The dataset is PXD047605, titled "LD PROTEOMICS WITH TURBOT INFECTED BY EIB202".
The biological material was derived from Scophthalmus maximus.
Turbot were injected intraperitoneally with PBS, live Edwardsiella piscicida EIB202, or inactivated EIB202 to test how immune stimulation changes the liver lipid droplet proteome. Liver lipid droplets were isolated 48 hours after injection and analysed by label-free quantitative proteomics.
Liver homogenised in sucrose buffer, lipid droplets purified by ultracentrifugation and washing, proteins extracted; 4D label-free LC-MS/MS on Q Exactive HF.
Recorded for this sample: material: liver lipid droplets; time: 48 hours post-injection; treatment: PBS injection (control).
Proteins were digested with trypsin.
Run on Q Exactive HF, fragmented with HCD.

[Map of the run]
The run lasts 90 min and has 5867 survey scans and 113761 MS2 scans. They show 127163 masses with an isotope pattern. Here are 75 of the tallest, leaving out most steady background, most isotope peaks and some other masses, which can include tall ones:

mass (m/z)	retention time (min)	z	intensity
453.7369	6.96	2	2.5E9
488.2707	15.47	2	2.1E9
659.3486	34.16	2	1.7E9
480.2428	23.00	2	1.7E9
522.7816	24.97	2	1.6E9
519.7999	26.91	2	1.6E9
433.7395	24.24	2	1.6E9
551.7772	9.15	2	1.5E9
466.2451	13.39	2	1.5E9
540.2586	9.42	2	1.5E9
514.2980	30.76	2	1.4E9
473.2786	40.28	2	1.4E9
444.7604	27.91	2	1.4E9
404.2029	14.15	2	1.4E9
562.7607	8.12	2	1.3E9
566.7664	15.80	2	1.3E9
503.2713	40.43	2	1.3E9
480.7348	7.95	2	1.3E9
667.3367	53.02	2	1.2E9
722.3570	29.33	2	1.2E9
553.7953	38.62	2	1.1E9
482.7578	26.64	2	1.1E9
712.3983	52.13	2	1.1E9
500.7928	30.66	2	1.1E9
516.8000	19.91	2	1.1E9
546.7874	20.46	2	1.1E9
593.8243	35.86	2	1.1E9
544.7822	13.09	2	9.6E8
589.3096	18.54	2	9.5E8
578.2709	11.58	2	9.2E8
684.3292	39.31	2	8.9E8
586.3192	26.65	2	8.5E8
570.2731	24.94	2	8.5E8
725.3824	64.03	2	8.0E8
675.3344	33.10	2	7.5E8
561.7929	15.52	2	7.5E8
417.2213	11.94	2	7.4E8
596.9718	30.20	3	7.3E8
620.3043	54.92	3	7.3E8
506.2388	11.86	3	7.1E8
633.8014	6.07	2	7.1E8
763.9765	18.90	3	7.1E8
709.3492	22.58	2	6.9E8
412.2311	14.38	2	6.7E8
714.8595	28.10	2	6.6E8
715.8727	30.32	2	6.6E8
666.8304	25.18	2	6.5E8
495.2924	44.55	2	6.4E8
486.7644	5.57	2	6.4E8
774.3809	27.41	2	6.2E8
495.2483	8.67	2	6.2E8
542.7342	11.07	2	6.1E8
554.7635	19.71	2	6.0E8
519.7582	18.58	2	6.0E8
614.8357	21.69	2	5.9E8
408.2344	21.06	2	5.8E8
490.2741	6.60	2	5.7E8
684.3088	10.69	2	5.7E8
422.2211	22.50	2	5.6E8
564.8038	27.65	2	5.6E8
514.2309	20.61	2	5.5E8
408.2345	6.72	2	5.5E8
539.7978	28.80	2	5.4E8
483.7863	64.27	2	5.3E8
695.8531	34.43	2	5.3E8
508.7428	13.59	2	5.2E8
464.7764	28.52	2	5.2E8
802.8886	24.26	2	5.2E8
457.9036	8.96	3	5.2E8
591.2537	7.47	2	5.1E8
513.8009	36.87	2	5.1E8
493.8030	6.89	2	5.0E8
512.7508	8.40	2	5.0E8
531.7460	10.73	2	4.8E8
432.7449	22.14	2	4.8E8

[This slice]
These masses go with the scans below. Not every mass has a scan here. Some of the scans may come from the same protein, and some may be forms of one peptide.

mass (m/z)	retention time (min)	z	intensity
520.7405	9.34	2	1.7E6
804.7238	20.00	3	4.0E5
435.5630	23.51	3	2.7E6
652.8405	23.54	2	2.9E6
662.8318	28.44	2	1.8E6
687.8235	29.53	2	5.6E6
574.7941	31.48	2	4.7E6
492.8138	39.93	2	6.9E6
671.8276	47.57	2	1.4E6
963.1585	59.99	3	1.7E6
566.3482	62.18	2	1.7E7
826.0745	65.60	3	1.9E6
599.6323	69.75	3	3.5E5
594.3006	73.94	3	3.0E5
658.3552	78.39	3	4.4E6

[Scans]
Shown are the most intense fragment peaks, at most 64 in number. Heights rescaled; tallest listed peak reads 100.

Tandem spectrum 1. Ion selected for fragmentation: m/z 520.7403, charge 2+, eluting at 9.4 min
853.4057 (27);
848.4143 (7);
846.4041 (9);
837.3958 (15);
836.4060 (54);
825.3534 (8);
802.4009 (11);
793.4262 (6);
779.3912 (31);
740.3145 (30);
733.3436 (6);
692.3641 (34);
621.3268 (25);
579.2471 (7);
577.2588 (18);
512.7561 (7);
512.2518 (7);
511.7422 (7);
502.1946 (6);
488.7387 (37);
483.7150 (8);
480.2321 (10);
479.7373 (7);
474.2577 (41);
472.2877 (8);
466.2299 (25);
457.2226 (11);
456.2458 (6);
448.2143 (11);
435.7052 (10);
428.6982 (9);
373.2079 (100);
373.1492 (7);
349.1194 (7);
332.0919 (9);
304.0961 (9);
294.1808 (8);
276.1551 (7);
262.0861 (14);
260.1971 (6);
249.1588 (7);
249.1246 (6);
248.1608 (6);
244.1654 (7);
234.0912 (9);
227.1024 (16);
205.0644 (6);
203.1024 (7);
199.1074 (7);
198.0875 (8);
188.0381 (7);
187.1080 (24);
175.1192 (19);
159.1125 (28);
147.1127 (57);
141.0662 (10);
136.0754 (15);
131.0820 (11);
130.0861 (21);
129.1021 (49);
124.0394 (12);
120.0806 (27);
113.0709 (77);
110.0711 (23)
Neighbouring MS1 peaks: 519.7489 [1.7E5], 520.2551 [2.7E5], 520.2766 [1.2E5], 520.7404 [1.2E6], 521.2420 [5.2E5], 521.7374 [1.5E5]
Matches: {"[+57.0215]-M[+15.9949]GSAFTPEK": 0.90}
Source protein: Beta-type globin (SMAX5B_020227, A0A2U9CN82)
What each peak is:
* 373.21 = y3
* 147.11 = y1
* 836.41 = y8
* 129.10 = y1-H2O
* 474.26 = y4
* 488.74 = parent-CH4SO^2+
* 692.36 = y6
* 779.39 = y7
* 120.08 = F immonium
* 621.33 = y5
* 130.09 = y1-NH3
* 227.10 = internal PE
* 262.09 = b2
* 457.22 = y4-NH3
* 234.09 = a2
* 198.09 = b2-CH4SO
* 349.12 = b3
* 199.11 = internal TP
* 276.16 = y2
* 511.74 = parent-H2O^2+
* 205.06 = b1
* 249.12 = internal FT
* 456.25 = y4-H2O

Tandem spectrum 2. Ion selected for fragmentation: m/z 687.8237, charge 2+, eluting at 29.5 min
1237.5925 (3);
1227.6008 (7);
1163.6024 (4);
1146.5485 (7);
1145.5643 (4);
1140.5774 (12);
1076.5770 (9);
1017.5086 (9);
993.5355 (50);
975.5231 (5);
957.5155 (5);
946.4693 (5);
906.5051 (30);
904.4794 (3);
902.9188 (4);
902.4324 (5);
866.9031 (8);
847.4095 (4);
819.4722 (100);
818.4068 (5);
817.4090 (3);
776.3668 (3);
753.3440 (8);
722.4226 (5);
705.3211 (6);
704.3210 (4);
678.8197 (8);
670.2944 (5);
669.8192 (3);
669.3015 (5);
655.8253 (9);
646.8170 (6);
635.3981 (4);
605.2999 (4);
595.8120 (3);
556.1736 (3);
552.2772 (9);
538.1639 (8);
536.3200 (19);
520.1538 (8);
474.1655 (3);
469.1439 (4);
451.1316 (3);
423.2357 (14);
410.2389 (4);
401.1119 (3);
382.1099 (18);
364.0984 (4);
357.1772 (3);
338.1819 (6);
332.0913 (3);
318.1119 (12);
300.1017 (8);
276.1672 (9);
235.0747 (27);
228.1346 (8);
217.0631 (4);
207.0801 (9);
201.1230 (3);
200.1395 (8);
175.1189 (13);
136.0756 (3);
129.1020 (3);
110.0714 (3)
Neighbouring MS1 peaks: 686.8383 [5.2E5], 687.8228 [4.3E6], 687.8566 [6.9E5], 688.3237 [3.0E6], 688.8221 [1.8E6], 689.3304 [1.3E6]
Matches: {"M[+15.9949]SM[+15.9949]SSPSVLFTR": 0.99}
Source protein: Putative vitronectin-like (SMAX5B_012733, A0A2U9B7Q2)
What each peak is:
* 819.47 = y7
* 993.54 = y9
* 906.51 = y8
* 235.07 = b2
* 536.32 = y4
* 382.11 = b3
* 423.24 = y3
* 175.12 = y1
* 1140.58 = y10
* 318.11 = b3-CH4SO
* 655.83 = parent-CH4SO^2+
* 207.08 = a2
* 1076.58 = y10-CH4SO
* 276.17 = y2
* 538.16 = b5-H2O
* 678.82 = parent-H2O^2+
* 1227.60 = y11
* 722.42 = y6
* 975.52 = y9-H2O
* 364.10 = b3-H2O
* 605.30 = y11-H2O^2+
* 469.14 = b4
* 1163.60 = y11-CH4SO
* 217.06 = b2-H2O
* 410.24 = y7^2+
* 451.13 = b4-H2O
* 556.17 = b5

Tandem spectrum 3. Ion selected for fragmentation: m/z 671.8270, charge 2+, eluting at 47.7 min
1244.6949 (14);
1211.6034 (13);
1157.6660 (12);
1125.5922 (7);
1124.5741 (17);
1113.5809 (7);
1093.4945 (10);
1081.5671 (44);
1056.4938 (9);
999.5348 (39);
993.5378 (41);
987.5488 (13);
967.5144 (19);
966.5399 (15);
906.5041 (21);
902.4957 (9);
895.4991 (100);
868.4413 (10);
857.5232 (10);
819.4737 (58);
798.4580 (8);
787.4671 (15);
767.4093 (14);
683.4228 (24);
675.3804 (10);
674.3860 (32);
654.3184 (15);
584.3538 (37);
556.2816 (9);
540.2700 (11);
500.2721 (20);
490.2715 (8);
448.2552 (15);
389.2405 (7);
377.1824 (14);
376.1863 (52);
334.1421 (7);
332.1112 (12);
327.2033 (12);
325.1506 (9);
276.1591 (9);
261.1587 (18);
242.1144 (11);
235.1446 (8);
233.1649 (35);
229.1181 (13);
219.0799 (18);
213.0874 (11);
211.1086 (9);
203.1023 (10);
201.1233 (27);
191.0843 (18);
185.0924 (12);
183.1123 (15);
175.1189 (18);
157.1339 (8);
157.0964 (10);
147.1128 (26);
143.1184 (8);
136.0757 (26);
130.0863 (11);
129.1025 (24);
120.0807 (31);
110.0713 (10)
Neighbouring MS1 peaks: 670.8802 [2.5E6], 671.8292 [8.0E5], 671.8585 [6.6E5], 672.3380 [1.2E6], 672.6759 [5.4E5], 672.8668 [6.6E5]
Compared with scan 2, this peptide measures about 31.99 Da lighter. Shared peaks include that scan's y1, y7, y8 and y9.
Matches: {"MSMSSPSVLFTR": 0.99}
Source protein: Putative vitronectin-like (SMAX5B_012733, A0A2U9B7Q2)
What each peak is:
* 819.47 = y7
* 993.54 = y9
* 120.08 = F immonium
* 906.50 = y8
* 219.08 = b2
* 175.12 = y1
* 191.08 = a2
* 1124.57 = y10
* 1211.60 = y11
* 332.11 = b3-H2O

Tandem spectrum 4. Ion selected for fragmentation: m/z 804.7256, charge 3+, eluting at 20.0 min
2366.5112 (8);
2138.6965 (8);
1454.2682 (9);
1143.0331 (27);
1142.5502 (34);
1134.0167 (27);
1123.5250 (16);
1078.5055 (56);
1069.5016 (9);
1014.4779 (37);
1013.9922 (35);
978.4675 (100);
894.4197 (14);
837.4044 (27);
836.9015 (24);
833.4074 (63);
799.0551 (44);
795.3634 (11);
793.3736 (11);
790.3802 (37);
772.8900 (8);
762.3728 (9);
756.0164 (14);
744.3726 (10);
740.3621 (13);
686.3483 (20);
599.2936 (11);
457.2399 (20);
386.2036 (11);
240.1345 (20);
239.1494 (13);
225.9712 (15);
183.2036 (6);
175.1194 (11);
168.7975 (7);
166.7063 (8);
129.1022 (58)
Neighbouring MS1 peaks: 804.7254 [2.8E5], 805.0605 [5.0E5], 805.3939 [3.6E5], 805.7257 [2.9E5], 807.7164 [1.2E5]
Matches: {"KQEAPADWDRPLGN[+0.9840]GSTTAPSGR": 0.85}
Source protein: Phosphatidylserine synthase (F2P81_006480, A0A2U9BV13)
What each peak is:
* 978.47 = y19^2+
* 833.41 = y9
* 1078.51 = y21^2+
* 799.06 = parent-NH3^3+
* 790.38 = b14^2+
* 1013.99 = y20^2+
* 1142.55 = y22^2+
* 837.40 = y16^2+ iso1
* 1134.02 = y22-NH3^2+
* 836.90 = y16^2+
* 686.35 = y14^2+
* 240.13 = b2-NH3
* 457.24 = b4
* 894.42 = y17^2+
* 239.15 = b2-H2O
* 740.36 = b7
* 386.20 = b3
* 599.29 = b10^2+
* 175.12 = y1
* 1069.50 = y21-H2O^2+

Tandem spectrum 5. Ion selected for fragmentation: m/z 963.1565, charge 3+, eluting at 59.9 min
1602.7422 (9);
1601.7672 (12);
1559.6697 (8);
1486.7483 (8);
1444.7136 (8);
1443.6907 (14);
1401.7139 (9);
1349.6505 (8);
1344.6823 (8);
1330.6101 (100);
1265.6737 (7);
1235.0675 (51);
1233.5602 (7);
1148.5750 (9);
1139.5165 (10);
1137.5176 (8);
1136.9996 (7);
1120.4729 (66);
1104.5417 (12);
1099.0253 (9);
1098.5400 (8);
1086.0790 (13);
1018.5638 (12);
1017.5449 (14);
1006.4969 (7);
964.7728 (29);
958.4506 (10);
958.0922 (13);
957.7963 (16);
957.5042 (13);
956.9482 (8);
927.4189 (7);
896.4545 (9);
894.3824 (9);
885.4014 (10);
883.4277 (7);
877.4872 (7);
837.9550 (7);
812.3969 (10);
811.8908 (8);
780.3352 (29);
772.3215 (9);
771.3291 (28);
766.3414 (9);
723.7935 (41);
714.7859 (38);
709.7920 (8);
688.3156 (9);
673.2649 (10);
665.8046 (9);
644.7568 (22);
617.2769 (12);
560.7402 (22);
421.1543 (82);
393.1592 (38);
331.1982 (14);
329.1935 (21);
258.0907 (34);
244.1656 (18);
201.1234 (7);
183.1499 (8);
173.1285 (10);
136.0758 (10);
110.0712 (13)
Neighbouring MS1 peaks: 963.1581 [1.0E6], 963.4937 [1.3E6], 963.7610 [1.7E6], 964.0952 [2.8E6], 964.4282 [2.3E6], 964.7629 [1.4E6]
Matches: {"SISQDWHGFRPPVDAAFVGQVYVSPK": 0.90}
Source protein: Putative vitronectin-like (SMAX5B_012733, A0A2U9B7Q2)
What each peak is:
* 244.17 = y2
* 1017.54 = y19^2+
* 331.20 = y3
* 1086.08 = y20^2+
* 110.07 = H immonium
* 173.13 = a2
* 812.40 = b14^2+ iso1
* 136.08 = Y immonium
* 894.38 = b8-NH3
* 896.45 = y24^3+
* 1098.54 = b20^2+
* 811.89 = b14^2+
* 201.12 = b2
* 877.49 = y8

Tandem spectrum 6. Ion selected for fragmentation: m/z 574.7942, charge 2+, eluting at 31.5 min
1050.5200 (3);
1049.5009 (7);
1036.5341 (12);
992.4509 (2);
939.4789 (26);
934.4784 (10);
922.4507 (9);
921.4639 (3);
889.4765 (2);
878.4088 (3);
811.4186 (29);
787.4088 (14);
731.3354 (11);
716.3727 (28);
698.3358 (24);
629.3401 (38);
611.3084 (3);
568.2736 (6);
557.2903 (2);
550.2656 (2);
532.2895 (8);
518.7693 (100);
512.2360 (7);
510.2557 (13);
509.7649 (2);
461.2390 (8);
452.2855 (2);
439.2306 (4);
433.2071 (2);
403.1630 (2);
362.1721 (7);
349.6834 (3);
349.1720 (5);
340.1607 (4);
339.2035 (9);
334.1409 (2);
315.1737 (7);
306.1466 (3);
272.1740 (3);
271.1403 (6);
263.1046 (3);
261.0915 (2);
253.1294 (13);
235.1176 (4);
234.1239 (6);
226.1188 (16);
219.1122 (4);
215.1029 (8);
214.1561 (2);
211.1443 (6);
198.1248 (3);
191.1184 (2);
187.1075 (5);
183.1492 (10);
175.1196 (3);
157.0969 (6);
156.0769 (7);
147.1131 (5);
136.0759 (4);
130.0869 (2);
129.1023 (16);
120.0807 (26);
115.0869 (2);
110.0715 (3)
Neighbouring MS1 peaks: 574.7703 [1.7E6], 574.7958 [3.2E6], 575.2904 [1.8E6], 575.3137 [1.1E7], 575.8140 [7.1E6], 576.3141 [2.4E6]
Matches: {"VDFASPPYPR": 0.90}
Source protein: Putative vitronectin-like (SMAX5B_012733, A0A2U9B7Q2)
What each peak is:
* 629.34 = y5
* 716.37 = y6
* 120.08 = F immonium
* 787.41 = y7
* 934.48 = y8
* 532.29 = y4
* 215.10 = b2
* 315.17 = y5^2+
* 362.17 = b3
* 1049.50 = y9
* 187.11 = a2
* 136.08 = Y immonium
* 349.68 = y6-H2O^2+
* 175.12 = y1
* 306.15 = internal FAS
* 272.17 = y2
* 334.14 = internal DFA
* 433.21 = b4
Probable co-eluting peptide: LPQISVYSDK (2+), giving y1 147.11, b2 211.14, b3 339.20, y3 349.17, b4 452.29, y4 512.24, y6 698.34, y7 811.42, y8 939.48, y9 1036.53

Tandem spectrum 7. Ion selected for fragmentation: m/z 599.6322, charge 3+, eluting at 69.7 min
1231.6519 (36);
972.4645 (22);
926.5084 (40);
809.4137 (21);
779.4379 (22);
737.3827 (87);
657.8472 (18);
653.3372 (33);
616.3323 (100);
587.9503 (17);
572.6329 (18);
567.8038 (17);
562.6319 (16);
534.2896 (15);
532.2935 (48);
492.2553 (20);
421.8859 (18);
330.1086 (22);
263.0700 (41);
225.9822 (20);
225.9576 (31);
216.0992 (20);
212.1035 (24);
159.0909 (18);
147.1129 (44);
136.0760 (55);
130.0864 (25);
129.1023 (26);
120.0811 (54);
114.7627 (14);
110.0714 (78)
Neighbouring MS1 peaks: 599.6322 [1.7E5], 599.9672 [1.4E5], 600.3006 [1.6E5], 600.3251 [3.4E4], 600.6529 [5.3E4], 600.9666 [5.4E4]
Matches: {"M[+15.9949]DGFVPAHFLGWYIK": 0.99}
Source protein: Phosphatidylserine synthase (F2P81_006480, A0A2U9BV13)
What each peak is:
* 616.33 = y10^2+
* 110.07 = H immonium
* 136.08 = Y immonium
* 120.08 = F immonium
* 532.29 = y8^2+
* 147.11 = y1
* 263.07 = b2
* 926.51 = y7
* 1231.65 = y10
* 129.10 = y1-H2O
* 130.09 = y1-NH3
* 779.44 = y6
* 159.09 = W immonium
* 567.80 = y9^2+

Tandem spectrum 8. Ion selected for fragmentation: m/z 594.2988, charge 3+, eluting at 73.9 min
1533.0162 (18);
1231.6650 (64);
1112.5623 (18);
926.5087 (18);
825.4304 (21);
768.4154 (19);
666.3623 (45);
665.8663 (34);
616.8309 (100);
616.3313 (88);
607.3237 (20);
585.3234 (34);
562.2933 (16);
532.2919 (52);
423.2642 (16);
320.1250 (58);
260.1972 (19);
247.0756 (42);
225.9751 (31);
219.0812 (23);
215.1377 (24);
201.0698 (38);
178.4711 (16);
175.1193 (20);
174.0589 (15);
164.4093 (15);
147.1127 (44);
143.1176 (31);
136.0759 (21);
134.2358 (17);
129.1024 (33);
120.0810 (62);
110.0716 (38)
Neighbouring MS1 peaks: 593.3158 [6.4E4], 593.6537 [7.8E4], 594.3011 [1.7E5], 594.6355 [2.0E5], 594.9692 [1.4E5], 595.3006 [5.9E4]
Compared with scan 7, this peptide measures about 16.00 Da lighter. Shared peaks include that scan's y1, y7, y8^2+, y10 and y10^2+. Moved by the same mass: that scan's b2 to 247.08.
Matches: {"MDGFVPAHFLGWYIK": 0.99}
Source protein: Phosphatidylserine synthase (F2P81_006480, A0A2U9BV13)
What each peak is:
* 616.83 = y10^2+ iso1
* 616.33 = y10^2+
* 1231.67 = y10
* 120.08 = F immonium
* 320.13 = internal DGF
* 532.29 = y8^2+
* 666.36 = y5
* 147.11 = y1
* 247.08 = b2
* 110.07 = H immonium
* 665.87 = y11^2+
* 129.10 = y1-H2O
* 219.08 = a2
* 136.08 = Y immonium
* 825.43 = y14^2+
* 260.20 = y2
* 926.51 = y7
* 423.26 = y3

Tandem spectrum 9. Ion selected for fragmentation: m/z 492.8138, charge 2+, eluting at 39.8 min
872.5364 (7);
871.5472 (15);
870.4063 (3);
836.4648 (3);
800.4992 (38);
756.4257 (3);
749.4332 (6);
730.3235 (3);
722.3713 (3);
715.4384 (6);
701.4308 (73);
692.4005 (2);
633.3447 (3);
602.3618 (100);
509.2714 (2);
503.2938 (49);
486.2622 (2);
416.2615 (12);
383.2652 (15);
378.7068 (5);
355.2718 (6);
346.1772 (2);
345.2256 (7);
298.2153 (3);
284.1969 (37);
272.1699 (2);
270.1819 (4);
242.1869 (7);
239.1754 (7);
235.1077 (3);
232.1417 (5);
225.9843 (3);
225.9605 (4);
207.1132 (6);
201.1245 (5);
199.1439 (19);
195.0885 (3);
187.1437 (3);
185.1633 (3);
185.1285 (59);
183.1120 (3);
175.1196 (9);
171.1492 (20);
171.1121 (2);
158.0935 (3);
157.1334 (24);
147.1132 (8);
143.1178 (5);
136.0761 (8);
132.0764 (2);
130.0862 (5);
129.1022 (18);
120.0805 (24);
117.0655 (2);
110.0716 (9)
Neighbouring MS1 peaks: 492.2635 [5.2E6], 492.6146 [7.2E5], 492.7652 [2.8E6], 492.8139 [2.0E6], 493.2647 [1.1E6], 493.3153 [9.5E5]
Matches: {"LAVVVSALGR": 0.99}
Source protein: Beta-type globin (SMAX5B_020227, A0A2U9CN82)
What each peak is:
* 602.36 = y6
* 701.43 = y7
* 185.13 = b2
* 503.29 = y5
* 800.50 = y8
* 284.20 = b3
* 157.13 = a2
* 171.15 = internal VV-CO
* 199.14 = internal VV
* 383.27 = b4
* 416.26 = y4
* 175.12 = y1
* 345.23 = y3
* 355.27 = a4
* 143.12 = internal AV-CO
* 232.14 = y2
* 270.18 = internal AVV
* 158.09 = y1-NH3
* 298.22 = internal VVV
* 486.26 = y5-NH3
* 171.11 = internal AV

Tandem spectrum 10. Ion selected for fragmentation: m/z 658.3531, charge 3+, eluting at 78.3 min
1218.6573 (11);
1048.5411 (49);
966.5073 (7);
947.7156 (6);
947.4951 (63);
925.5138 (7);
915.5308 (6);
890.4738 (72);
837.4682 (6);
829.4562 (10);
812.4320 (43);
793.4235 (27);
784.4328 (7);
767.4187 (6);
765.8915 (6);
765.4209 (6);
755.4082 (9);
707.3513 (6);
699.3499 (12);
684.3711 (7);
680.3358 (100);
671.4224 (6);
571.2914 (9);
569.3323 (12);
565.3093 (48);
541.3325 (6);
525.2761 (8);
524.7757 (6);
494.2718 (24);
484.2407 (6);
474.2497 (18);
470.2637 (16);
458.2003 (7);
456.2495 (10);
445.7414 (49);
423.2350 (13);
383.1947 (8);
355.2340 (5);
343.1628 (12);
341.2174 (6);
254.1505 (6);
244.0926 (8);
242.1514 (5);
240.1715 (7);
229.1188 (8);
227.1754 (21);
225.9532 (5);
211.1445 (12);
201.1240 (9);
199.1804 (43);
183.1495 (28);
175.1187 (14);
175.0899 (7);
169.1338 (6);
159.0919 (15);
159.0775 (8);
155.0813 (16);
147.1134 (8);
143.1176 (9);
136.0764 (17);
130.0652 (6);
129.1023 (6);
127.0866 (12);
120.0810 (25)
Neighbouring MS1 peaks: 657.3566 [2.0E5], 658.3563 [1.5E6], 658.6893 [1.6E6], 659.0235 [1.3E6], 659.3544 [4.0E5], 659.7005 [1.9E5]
Matches: {"LIQDVWGITGPIDAAFTR": 0.99}
Source protein: Putative vitronectin-like (SMAX5B_012733, A0A2U9B7Q2)
What each peak is:
* 680.34 = y6
* 890.47 = y8
* 947.50 = y9
* 445.74 = y8^2+
* 1048.54 = y10
* 565.31 = y5
* 812.43 = b7
* 199.18 = a2
* 183.15 = internal PI-CO
* 793.42 = y7
* 120.08 = F immonium
* 494.27 = y4
* 227.18 = b2
* 474.25 = y9^2+
* 470.26 = b4
* 155.08 = internal GP
* 159.09 = W immonium
* 175.12 = y1
* 423.24 = y3
* 343.16 = internal QDV
* 211.14 = internal PI
* 127.09 = internal GP-CO
* 569.33 = b5
* 1218.66 = y12
* 755.41 = b6
* 201.12 = internal ID-CO
* 244.09 = internal QD
* 383.19 = internal GPID
* 229.12 = internal ID
* 525.28 = y10^2+ iso1
* 159.08 = internal TG
* 925.51 = b8
* 458.20 = internal DVWG
* 784.43 = a7
* 524.78 = y10^2+
* 541.33 = a5
* 242.15 = internal IQ
* 355.23 = b3

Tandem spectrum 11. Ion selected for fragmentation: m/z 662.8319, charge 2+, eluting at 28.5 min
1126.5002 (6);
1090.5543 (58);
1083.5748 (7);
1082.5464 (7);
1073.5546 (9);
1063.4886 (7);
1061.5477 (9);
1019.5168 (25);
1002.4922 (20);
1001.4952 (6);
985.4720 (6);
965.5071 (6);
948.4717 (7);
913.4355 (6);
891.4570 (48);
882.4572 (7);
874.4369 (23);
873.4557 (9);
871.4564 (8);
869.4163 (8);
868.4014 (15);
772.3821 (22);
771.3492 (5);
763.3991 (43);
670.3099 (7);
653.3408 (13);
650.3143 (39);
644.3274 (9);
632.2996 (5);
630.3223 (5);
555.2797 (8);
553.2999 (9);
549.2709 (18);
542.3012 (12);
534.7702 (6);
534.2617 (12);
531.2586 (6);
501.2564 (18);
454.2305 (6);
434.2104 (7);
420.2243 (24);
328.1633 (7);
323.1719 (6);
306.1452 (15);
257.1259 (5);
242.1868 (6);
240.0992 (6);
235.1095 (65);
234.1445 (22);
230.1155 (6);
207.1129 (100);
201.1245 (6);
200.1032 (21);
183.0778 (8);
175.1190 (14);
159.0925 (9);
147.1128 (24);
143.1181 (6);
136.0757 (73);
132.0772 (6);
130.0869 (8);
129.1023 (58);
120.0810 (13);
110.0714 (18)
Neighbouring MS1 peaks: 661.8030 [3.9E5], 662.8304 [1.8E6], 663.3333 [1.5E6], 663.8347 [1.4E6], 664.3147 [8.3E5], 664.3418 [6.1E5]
Matches: {"AYAQQLTEWSK": 0.99}
Source protein: F-BAR domain-containing protein (F2P81_012384, A0A6A4SHI1)
What each peak is:
* 207.11 = a2
* 136.08 = Y immonium
* 235.11 = b2
* 129.10 = y1-H2O
* 1090.55 = y9
* 891.46 = y7
* 763.40 = y6
* 650.31 = y5
* 1019.52 = y8
* 147.11 = y1
* 420.22 = y3
* 874.44 = y7-NH3
* 234.14 = y2
* 200.10 = internal AQ
* 1002.49 = y8-NH3
* 549.27 = y4
* 501.26 = y8-H2O^2+
* 306.15 = b3
* 873.46 = y7-H2O
* 159.09 = W immonium
* 130.09 = y1-NH3
* 328.16 = internal AQQ
* 531.26 = y4-H2O
* 632.30 = y5-H2O
* 257.13 = internal QQ

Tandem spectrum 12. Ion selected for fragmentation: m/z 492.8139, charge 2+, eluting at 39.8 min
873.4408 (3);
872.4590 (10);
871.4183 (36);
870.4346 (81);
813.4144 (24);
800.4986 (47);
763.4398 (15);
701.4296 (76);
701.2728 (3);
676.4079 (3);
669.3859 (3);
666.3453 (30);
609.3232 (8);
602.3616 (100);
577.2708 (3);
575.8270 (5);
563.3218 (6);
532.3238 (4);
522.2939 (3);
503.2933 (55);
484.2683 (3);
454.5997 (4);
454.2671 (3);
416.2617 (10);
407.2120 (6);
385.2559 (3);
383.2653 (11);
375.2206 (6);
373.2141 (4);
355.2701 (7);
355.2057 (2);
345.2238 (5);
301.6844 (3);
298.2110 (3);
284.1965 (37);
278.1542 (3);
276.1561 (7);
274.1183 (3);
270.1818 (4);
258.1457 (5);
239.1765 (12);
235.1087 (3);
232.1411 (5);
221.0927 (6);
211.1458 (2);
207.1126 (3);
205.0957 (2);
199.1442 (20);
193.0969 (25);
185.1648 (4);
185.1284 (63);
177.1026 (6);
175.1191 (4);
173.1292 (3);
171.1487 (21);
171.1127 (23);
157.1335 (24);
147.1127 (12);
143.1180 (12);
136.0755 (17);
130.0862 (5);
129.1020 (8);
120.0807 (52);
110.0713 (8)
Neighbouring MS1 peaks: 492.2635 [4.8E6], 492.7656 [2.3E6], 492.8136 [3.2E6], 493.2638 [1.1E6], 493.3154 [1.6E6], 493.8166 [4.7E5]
Same precursor as scan 9 and at about the same time. The peaks in common include scan 9's y1, y2, y3, y4, y5, y6, y7 and y8.
Matches: {"LAVVVSALGR": 0.99}
Source protein: Beta-type globin (SMAX5B_020227, A0A2U9CN82)
What each peak is:
* 602.36 = y6
* 701.43 = y7
* 185.13 = b2
* 503.29 = y5
* 800.50 = y8
* 284.20 = b3
* 157.13 = a2
* 171.11 = internal AV
* 171.15 = internal VV-CO
* 199.14 = internal VV
* 143.12 = internal AV-CO
* 383.27 = b4
* 416.26 = y4
* 355.27 = a4
* 232.14 = y2
* 345.22 = y3
* 258.15 = internal VSA
* 175.12 = y1
* 270.18 = internal AVV
* 301.68 = y6^2+
* 298.21 = internal VVV

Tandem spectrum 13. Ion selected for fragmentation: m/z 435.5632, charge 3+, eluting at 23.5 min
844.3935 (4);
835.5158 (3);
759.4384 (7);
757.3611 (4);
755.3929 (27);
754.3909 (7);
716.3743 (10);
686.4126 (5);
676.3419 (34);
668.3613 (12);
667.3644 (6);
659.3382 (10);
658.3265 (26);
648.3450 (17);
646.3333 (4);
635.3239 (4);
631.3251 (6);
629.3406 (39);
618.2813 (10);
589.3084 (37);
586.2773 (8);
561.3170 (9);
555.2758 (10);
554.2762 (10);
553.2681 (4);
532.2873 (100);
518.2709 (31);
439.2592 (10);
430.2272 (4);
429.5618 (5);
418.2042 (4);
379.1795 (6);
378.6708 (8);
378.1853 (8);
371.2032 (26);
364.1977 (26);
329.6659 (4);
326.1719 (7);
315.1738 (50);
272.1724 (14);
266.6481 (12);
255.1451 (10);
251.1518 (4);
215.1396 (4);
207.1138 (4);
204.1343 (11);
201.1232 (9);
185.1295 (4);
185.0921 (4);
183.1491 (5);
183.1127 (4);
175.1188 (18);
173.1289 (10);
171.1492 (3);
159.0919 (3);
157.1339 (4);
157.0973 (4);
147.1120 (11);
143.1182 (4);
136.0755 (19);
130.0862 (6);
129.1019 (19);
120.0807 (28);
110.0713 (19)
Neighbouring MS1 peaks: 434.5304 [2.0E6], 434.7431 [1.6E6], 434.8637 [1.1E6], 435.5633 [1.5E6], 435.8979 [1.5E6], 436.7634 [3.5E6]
Relative to scan 6, the neutral mass is about 156.09 Da heavier. Shared peaks include scan 6's y1, y2, y4, y5, y5^2+ and y6. Shifted by that mass: scan 6's b2 to 371.20 (b3 here), b3 to 518.27 (b4 here), b4 to 589.31 (b5 here).
Matches: {"RVDFASPPYPR": 0.99}
Source protein: Putative vitronectin-like (SMAX5B_012733, A0A2U9B7Q2)
What each peak is:
* 532.29 = y4
* 315.17 = y5^2+
* 629.34 = y5
* 589.31 = b5
* 676.34 = b6
* 518.27 = b4
* 120.08 = b2-NH3^2+
* 658.33 = b6-H2O
* 371.20 = b3
* 136.08 = Y immonium
* 175.12 = y1
* 648.35 = a6
* 272.17 = y2
* 266.65 = y4^2+
* 716.37 = y6
* 255.15 = y2-NH3
* 561.32 = a5
* 429.56 = parent-H2O^3+
* 157.10 = internal SP-CO
* 185.09 = internal SP
* 329.67 = b6-H2O^2+
* 418.20 = y3-NH3

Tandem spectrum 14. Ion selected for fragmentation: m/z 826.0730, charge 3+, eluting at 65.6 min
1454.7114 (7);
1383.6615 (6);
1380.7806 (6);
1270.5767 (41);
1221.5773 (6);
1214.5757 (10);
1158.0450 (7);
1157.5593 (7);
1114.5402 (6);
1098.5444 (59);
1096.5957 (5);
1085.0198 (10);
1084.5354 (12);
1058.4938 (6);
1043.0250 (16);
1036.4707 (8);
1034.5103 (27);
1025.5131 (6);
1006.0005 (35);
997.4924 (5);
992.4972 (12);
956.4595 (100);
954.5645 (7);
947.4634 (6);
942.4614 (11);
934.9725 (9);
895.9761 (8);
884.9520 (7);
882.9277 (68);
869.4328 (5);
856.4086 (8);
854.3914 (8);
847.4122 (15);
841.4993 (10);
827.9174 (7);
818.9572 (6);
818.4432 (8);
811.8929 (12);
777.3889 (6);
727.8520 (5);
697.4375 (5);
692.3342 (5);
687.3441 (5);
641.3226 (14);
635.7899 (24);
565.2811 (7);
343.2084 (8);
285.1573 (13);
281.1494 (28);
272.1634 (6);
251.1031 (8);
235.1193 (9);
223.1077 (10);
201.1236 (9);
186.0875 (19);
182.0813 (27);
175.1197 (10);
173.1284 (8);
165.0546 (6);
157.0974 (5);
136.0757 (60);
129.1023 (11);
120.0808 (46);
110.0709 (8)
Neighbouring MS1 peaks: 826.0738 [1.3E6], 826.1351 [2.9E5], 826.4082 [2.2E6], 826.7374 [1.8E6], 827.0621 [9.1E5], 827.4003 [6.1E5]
Relative to scan 5, the neutral mass is about 411.25 Da lighter. The peaks in common include that scan's b2, b14^2+ and b20^2+.
Matches: {"SISQDWHGFRPPVDAAFVGQVY": 0.99}
Source protein: Putative vitronectin-like (SMAX5B_012733, A0A2U9B7Q2)
What each peak is:
* 956.46 = b17^2+
* 882.93 = b16^2+
* 136.08 = Y immonium
* 1098.54 = b20^2+
* 120.08 = F immonium
* 1006.00 = b18^2+
* 281.15 = y2
* 1034.51 = b19^2+
* 182.08 = y1
* 186.09 = internal GQ
* 847.41 = b15^2+
* 285.16 = internal VGQ
* 811.89 = b14^2+
* 129.10 = internal VG-CO
* 1214.58 = b10
* 201.12 = b2
* 110.07 = H immonium
* 173.13 = a2
* 854.39 = b7
* 947.46 = b17-H2O^2+
* 1025.51 = b19-H2O^2+
* 157.10 = internal VG
* 997.49 = b18-NH3^2+

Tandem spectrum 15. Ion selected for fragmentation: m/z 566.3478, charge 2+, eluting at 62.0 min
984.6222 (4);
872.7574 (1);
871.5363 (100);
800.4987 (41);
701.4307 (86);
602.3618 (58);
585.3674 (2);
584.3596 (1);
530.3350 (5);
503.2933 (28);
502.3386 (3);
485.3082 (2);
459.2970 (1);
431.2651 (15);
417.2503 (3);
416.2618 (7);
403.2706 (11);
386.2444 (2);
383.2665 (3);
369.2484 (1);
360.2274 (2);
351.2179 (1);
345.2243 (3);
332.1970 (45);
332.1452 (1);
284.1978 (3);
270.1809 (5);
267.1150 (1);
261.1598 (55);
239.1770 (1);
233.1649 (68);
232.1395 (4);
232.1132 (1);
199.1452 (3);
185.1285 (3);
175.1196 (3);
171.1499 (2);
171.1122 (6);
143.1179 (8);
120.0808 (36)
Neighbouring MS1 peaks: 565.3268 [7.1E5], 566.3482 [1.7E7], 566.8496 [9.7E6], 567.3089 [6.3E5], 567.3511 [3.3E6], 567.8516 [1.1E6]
Against scan 12, the neutral mass is about 147.07 Da heavier. Shared peaks include that scan's y1, y2, y3, y4, y5, y6, y7 and y8. Moved by the same mass: that scan's b2 to 332.20 (b3 here), b3 to 431.27 (b4 here), b4 to 530.34 (b5 here).
Matches: {"FLAVVVSALGR": 0.99}
Source protein: Beta-type globin (SMAX5B_020227, A0A2U9CN82)
What each peak is:
* 871.54 = y9
* 701.43 = y7
* 233.16 = a2
* 602.36 = y6
* 261.16 = b2
* 332.20 = b3
* 800.50 = y8
* 120.08 = F immonium
* 503.29 = y5
* 431.27 = b4
* 403.27 = a4
* 143.12 = internal AV-CO
* 416.26 = y4
* 171.11 = internal AV
* 270.18 = internal AVV
* 530.34 = b5
* 984.62 = y10
* 232.14 = y2
* 199.15 = internal VV
* 185.13 = internal LA
* 345.22 = y3
* 383.27 = internal LAVV
* 175.12 = y1
* 502.34 = a5
* 284.20 = internal LAV
* 171.15 = internal VV-CO
* 351.22 = y7^2+
* 369.25 = internal AVVV

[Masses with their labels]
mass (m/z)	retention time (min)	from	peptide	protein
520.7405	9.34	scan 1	[+57.0215]-M[+15.9949]GSAFTPEK	Beta-type globin (A0A2U9CN82)
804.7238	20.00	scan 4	KQEAPADWDRPLGN[+0.9840]GSTTAPSGR	Phosphatidylserine synthase (A0A2U9BV13)
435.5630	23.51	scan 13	RVDFASPPYPR	Putative vitronectin-like (A0A2U9B7Q2)
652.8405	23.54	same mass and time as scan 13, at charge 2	RVDFASPPYPR	Putative vitronectin-like (A0A2U9B7Q2)
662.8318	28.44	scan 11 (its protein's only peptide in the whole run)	AYAQQLTEWSK	F-BAR domain-containing protein (A0A6A4SHI1) (rests on one peptide)
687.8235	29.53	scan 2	M[+15.9949]SM[+15.9949]SSPSVLFTR	Putative vitronectin-like (A0A2U9B7Q2)
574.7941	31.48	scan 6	VDFASPPYPR	Putative vitronectin-like (A0A2U9B7Q2)
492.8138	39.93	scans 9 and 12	LAVVVSALGR	Beta-type globin (A0A2U9CN82)
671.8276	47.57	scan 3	MSMSSPSVLFTR	Putative vitronectin-like (A0A2U9B7Q2)
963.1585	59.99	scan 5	SISQDWHGFRPPVDAAFVGQVYVSPK	Putative vitronectin-like (A0A2U9B7Q2)
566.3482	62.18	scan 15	FLAVVVSALGR	Beta-type globin (A0A2U9CN82)
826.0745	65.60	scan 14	SISQDWHGFRPPVDAAFVGQVY	Putative vitronectin-like (A0A2U9B7Q2)
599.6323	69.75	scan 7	M[+15.9949]DGFVPAHFLGWYIK	Phosphatidylserine synthase (A0A2U9BV13)
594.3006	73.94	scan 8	MDGFVPAHFLGWYIK	Phosphatidylserine synthase (A0A2U9BV13)
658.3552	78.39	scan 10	LIQDVWGITGPIDAAFTR	Putative vitronectin-like (A0A2U9B7Q2)

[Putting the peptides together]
- Scans 1, 9, 12 and 15: 3 peptides of Beta-type globin (SMAX5B_020227, A0A2U9CN82). These scans cover residues 119-127 and 134-144 of its 147 residues.
- Scans 2, 3, 5, 6, 10, 13 and 14: 6 peptides of Putative vitronectin-like (SMAX5B_012733, A0A2U9B7Q2). These scans cover residues 160-177, 261-272, 303-328 and 416-426 of its 449 residues.
- Scans 4, 7 and 8: 2 peptides of Phosphatidylserine synthase (F2P81_006480, A0A2U9BV13). These scans cover residues 210-224 and 464-486 of its 501 residues.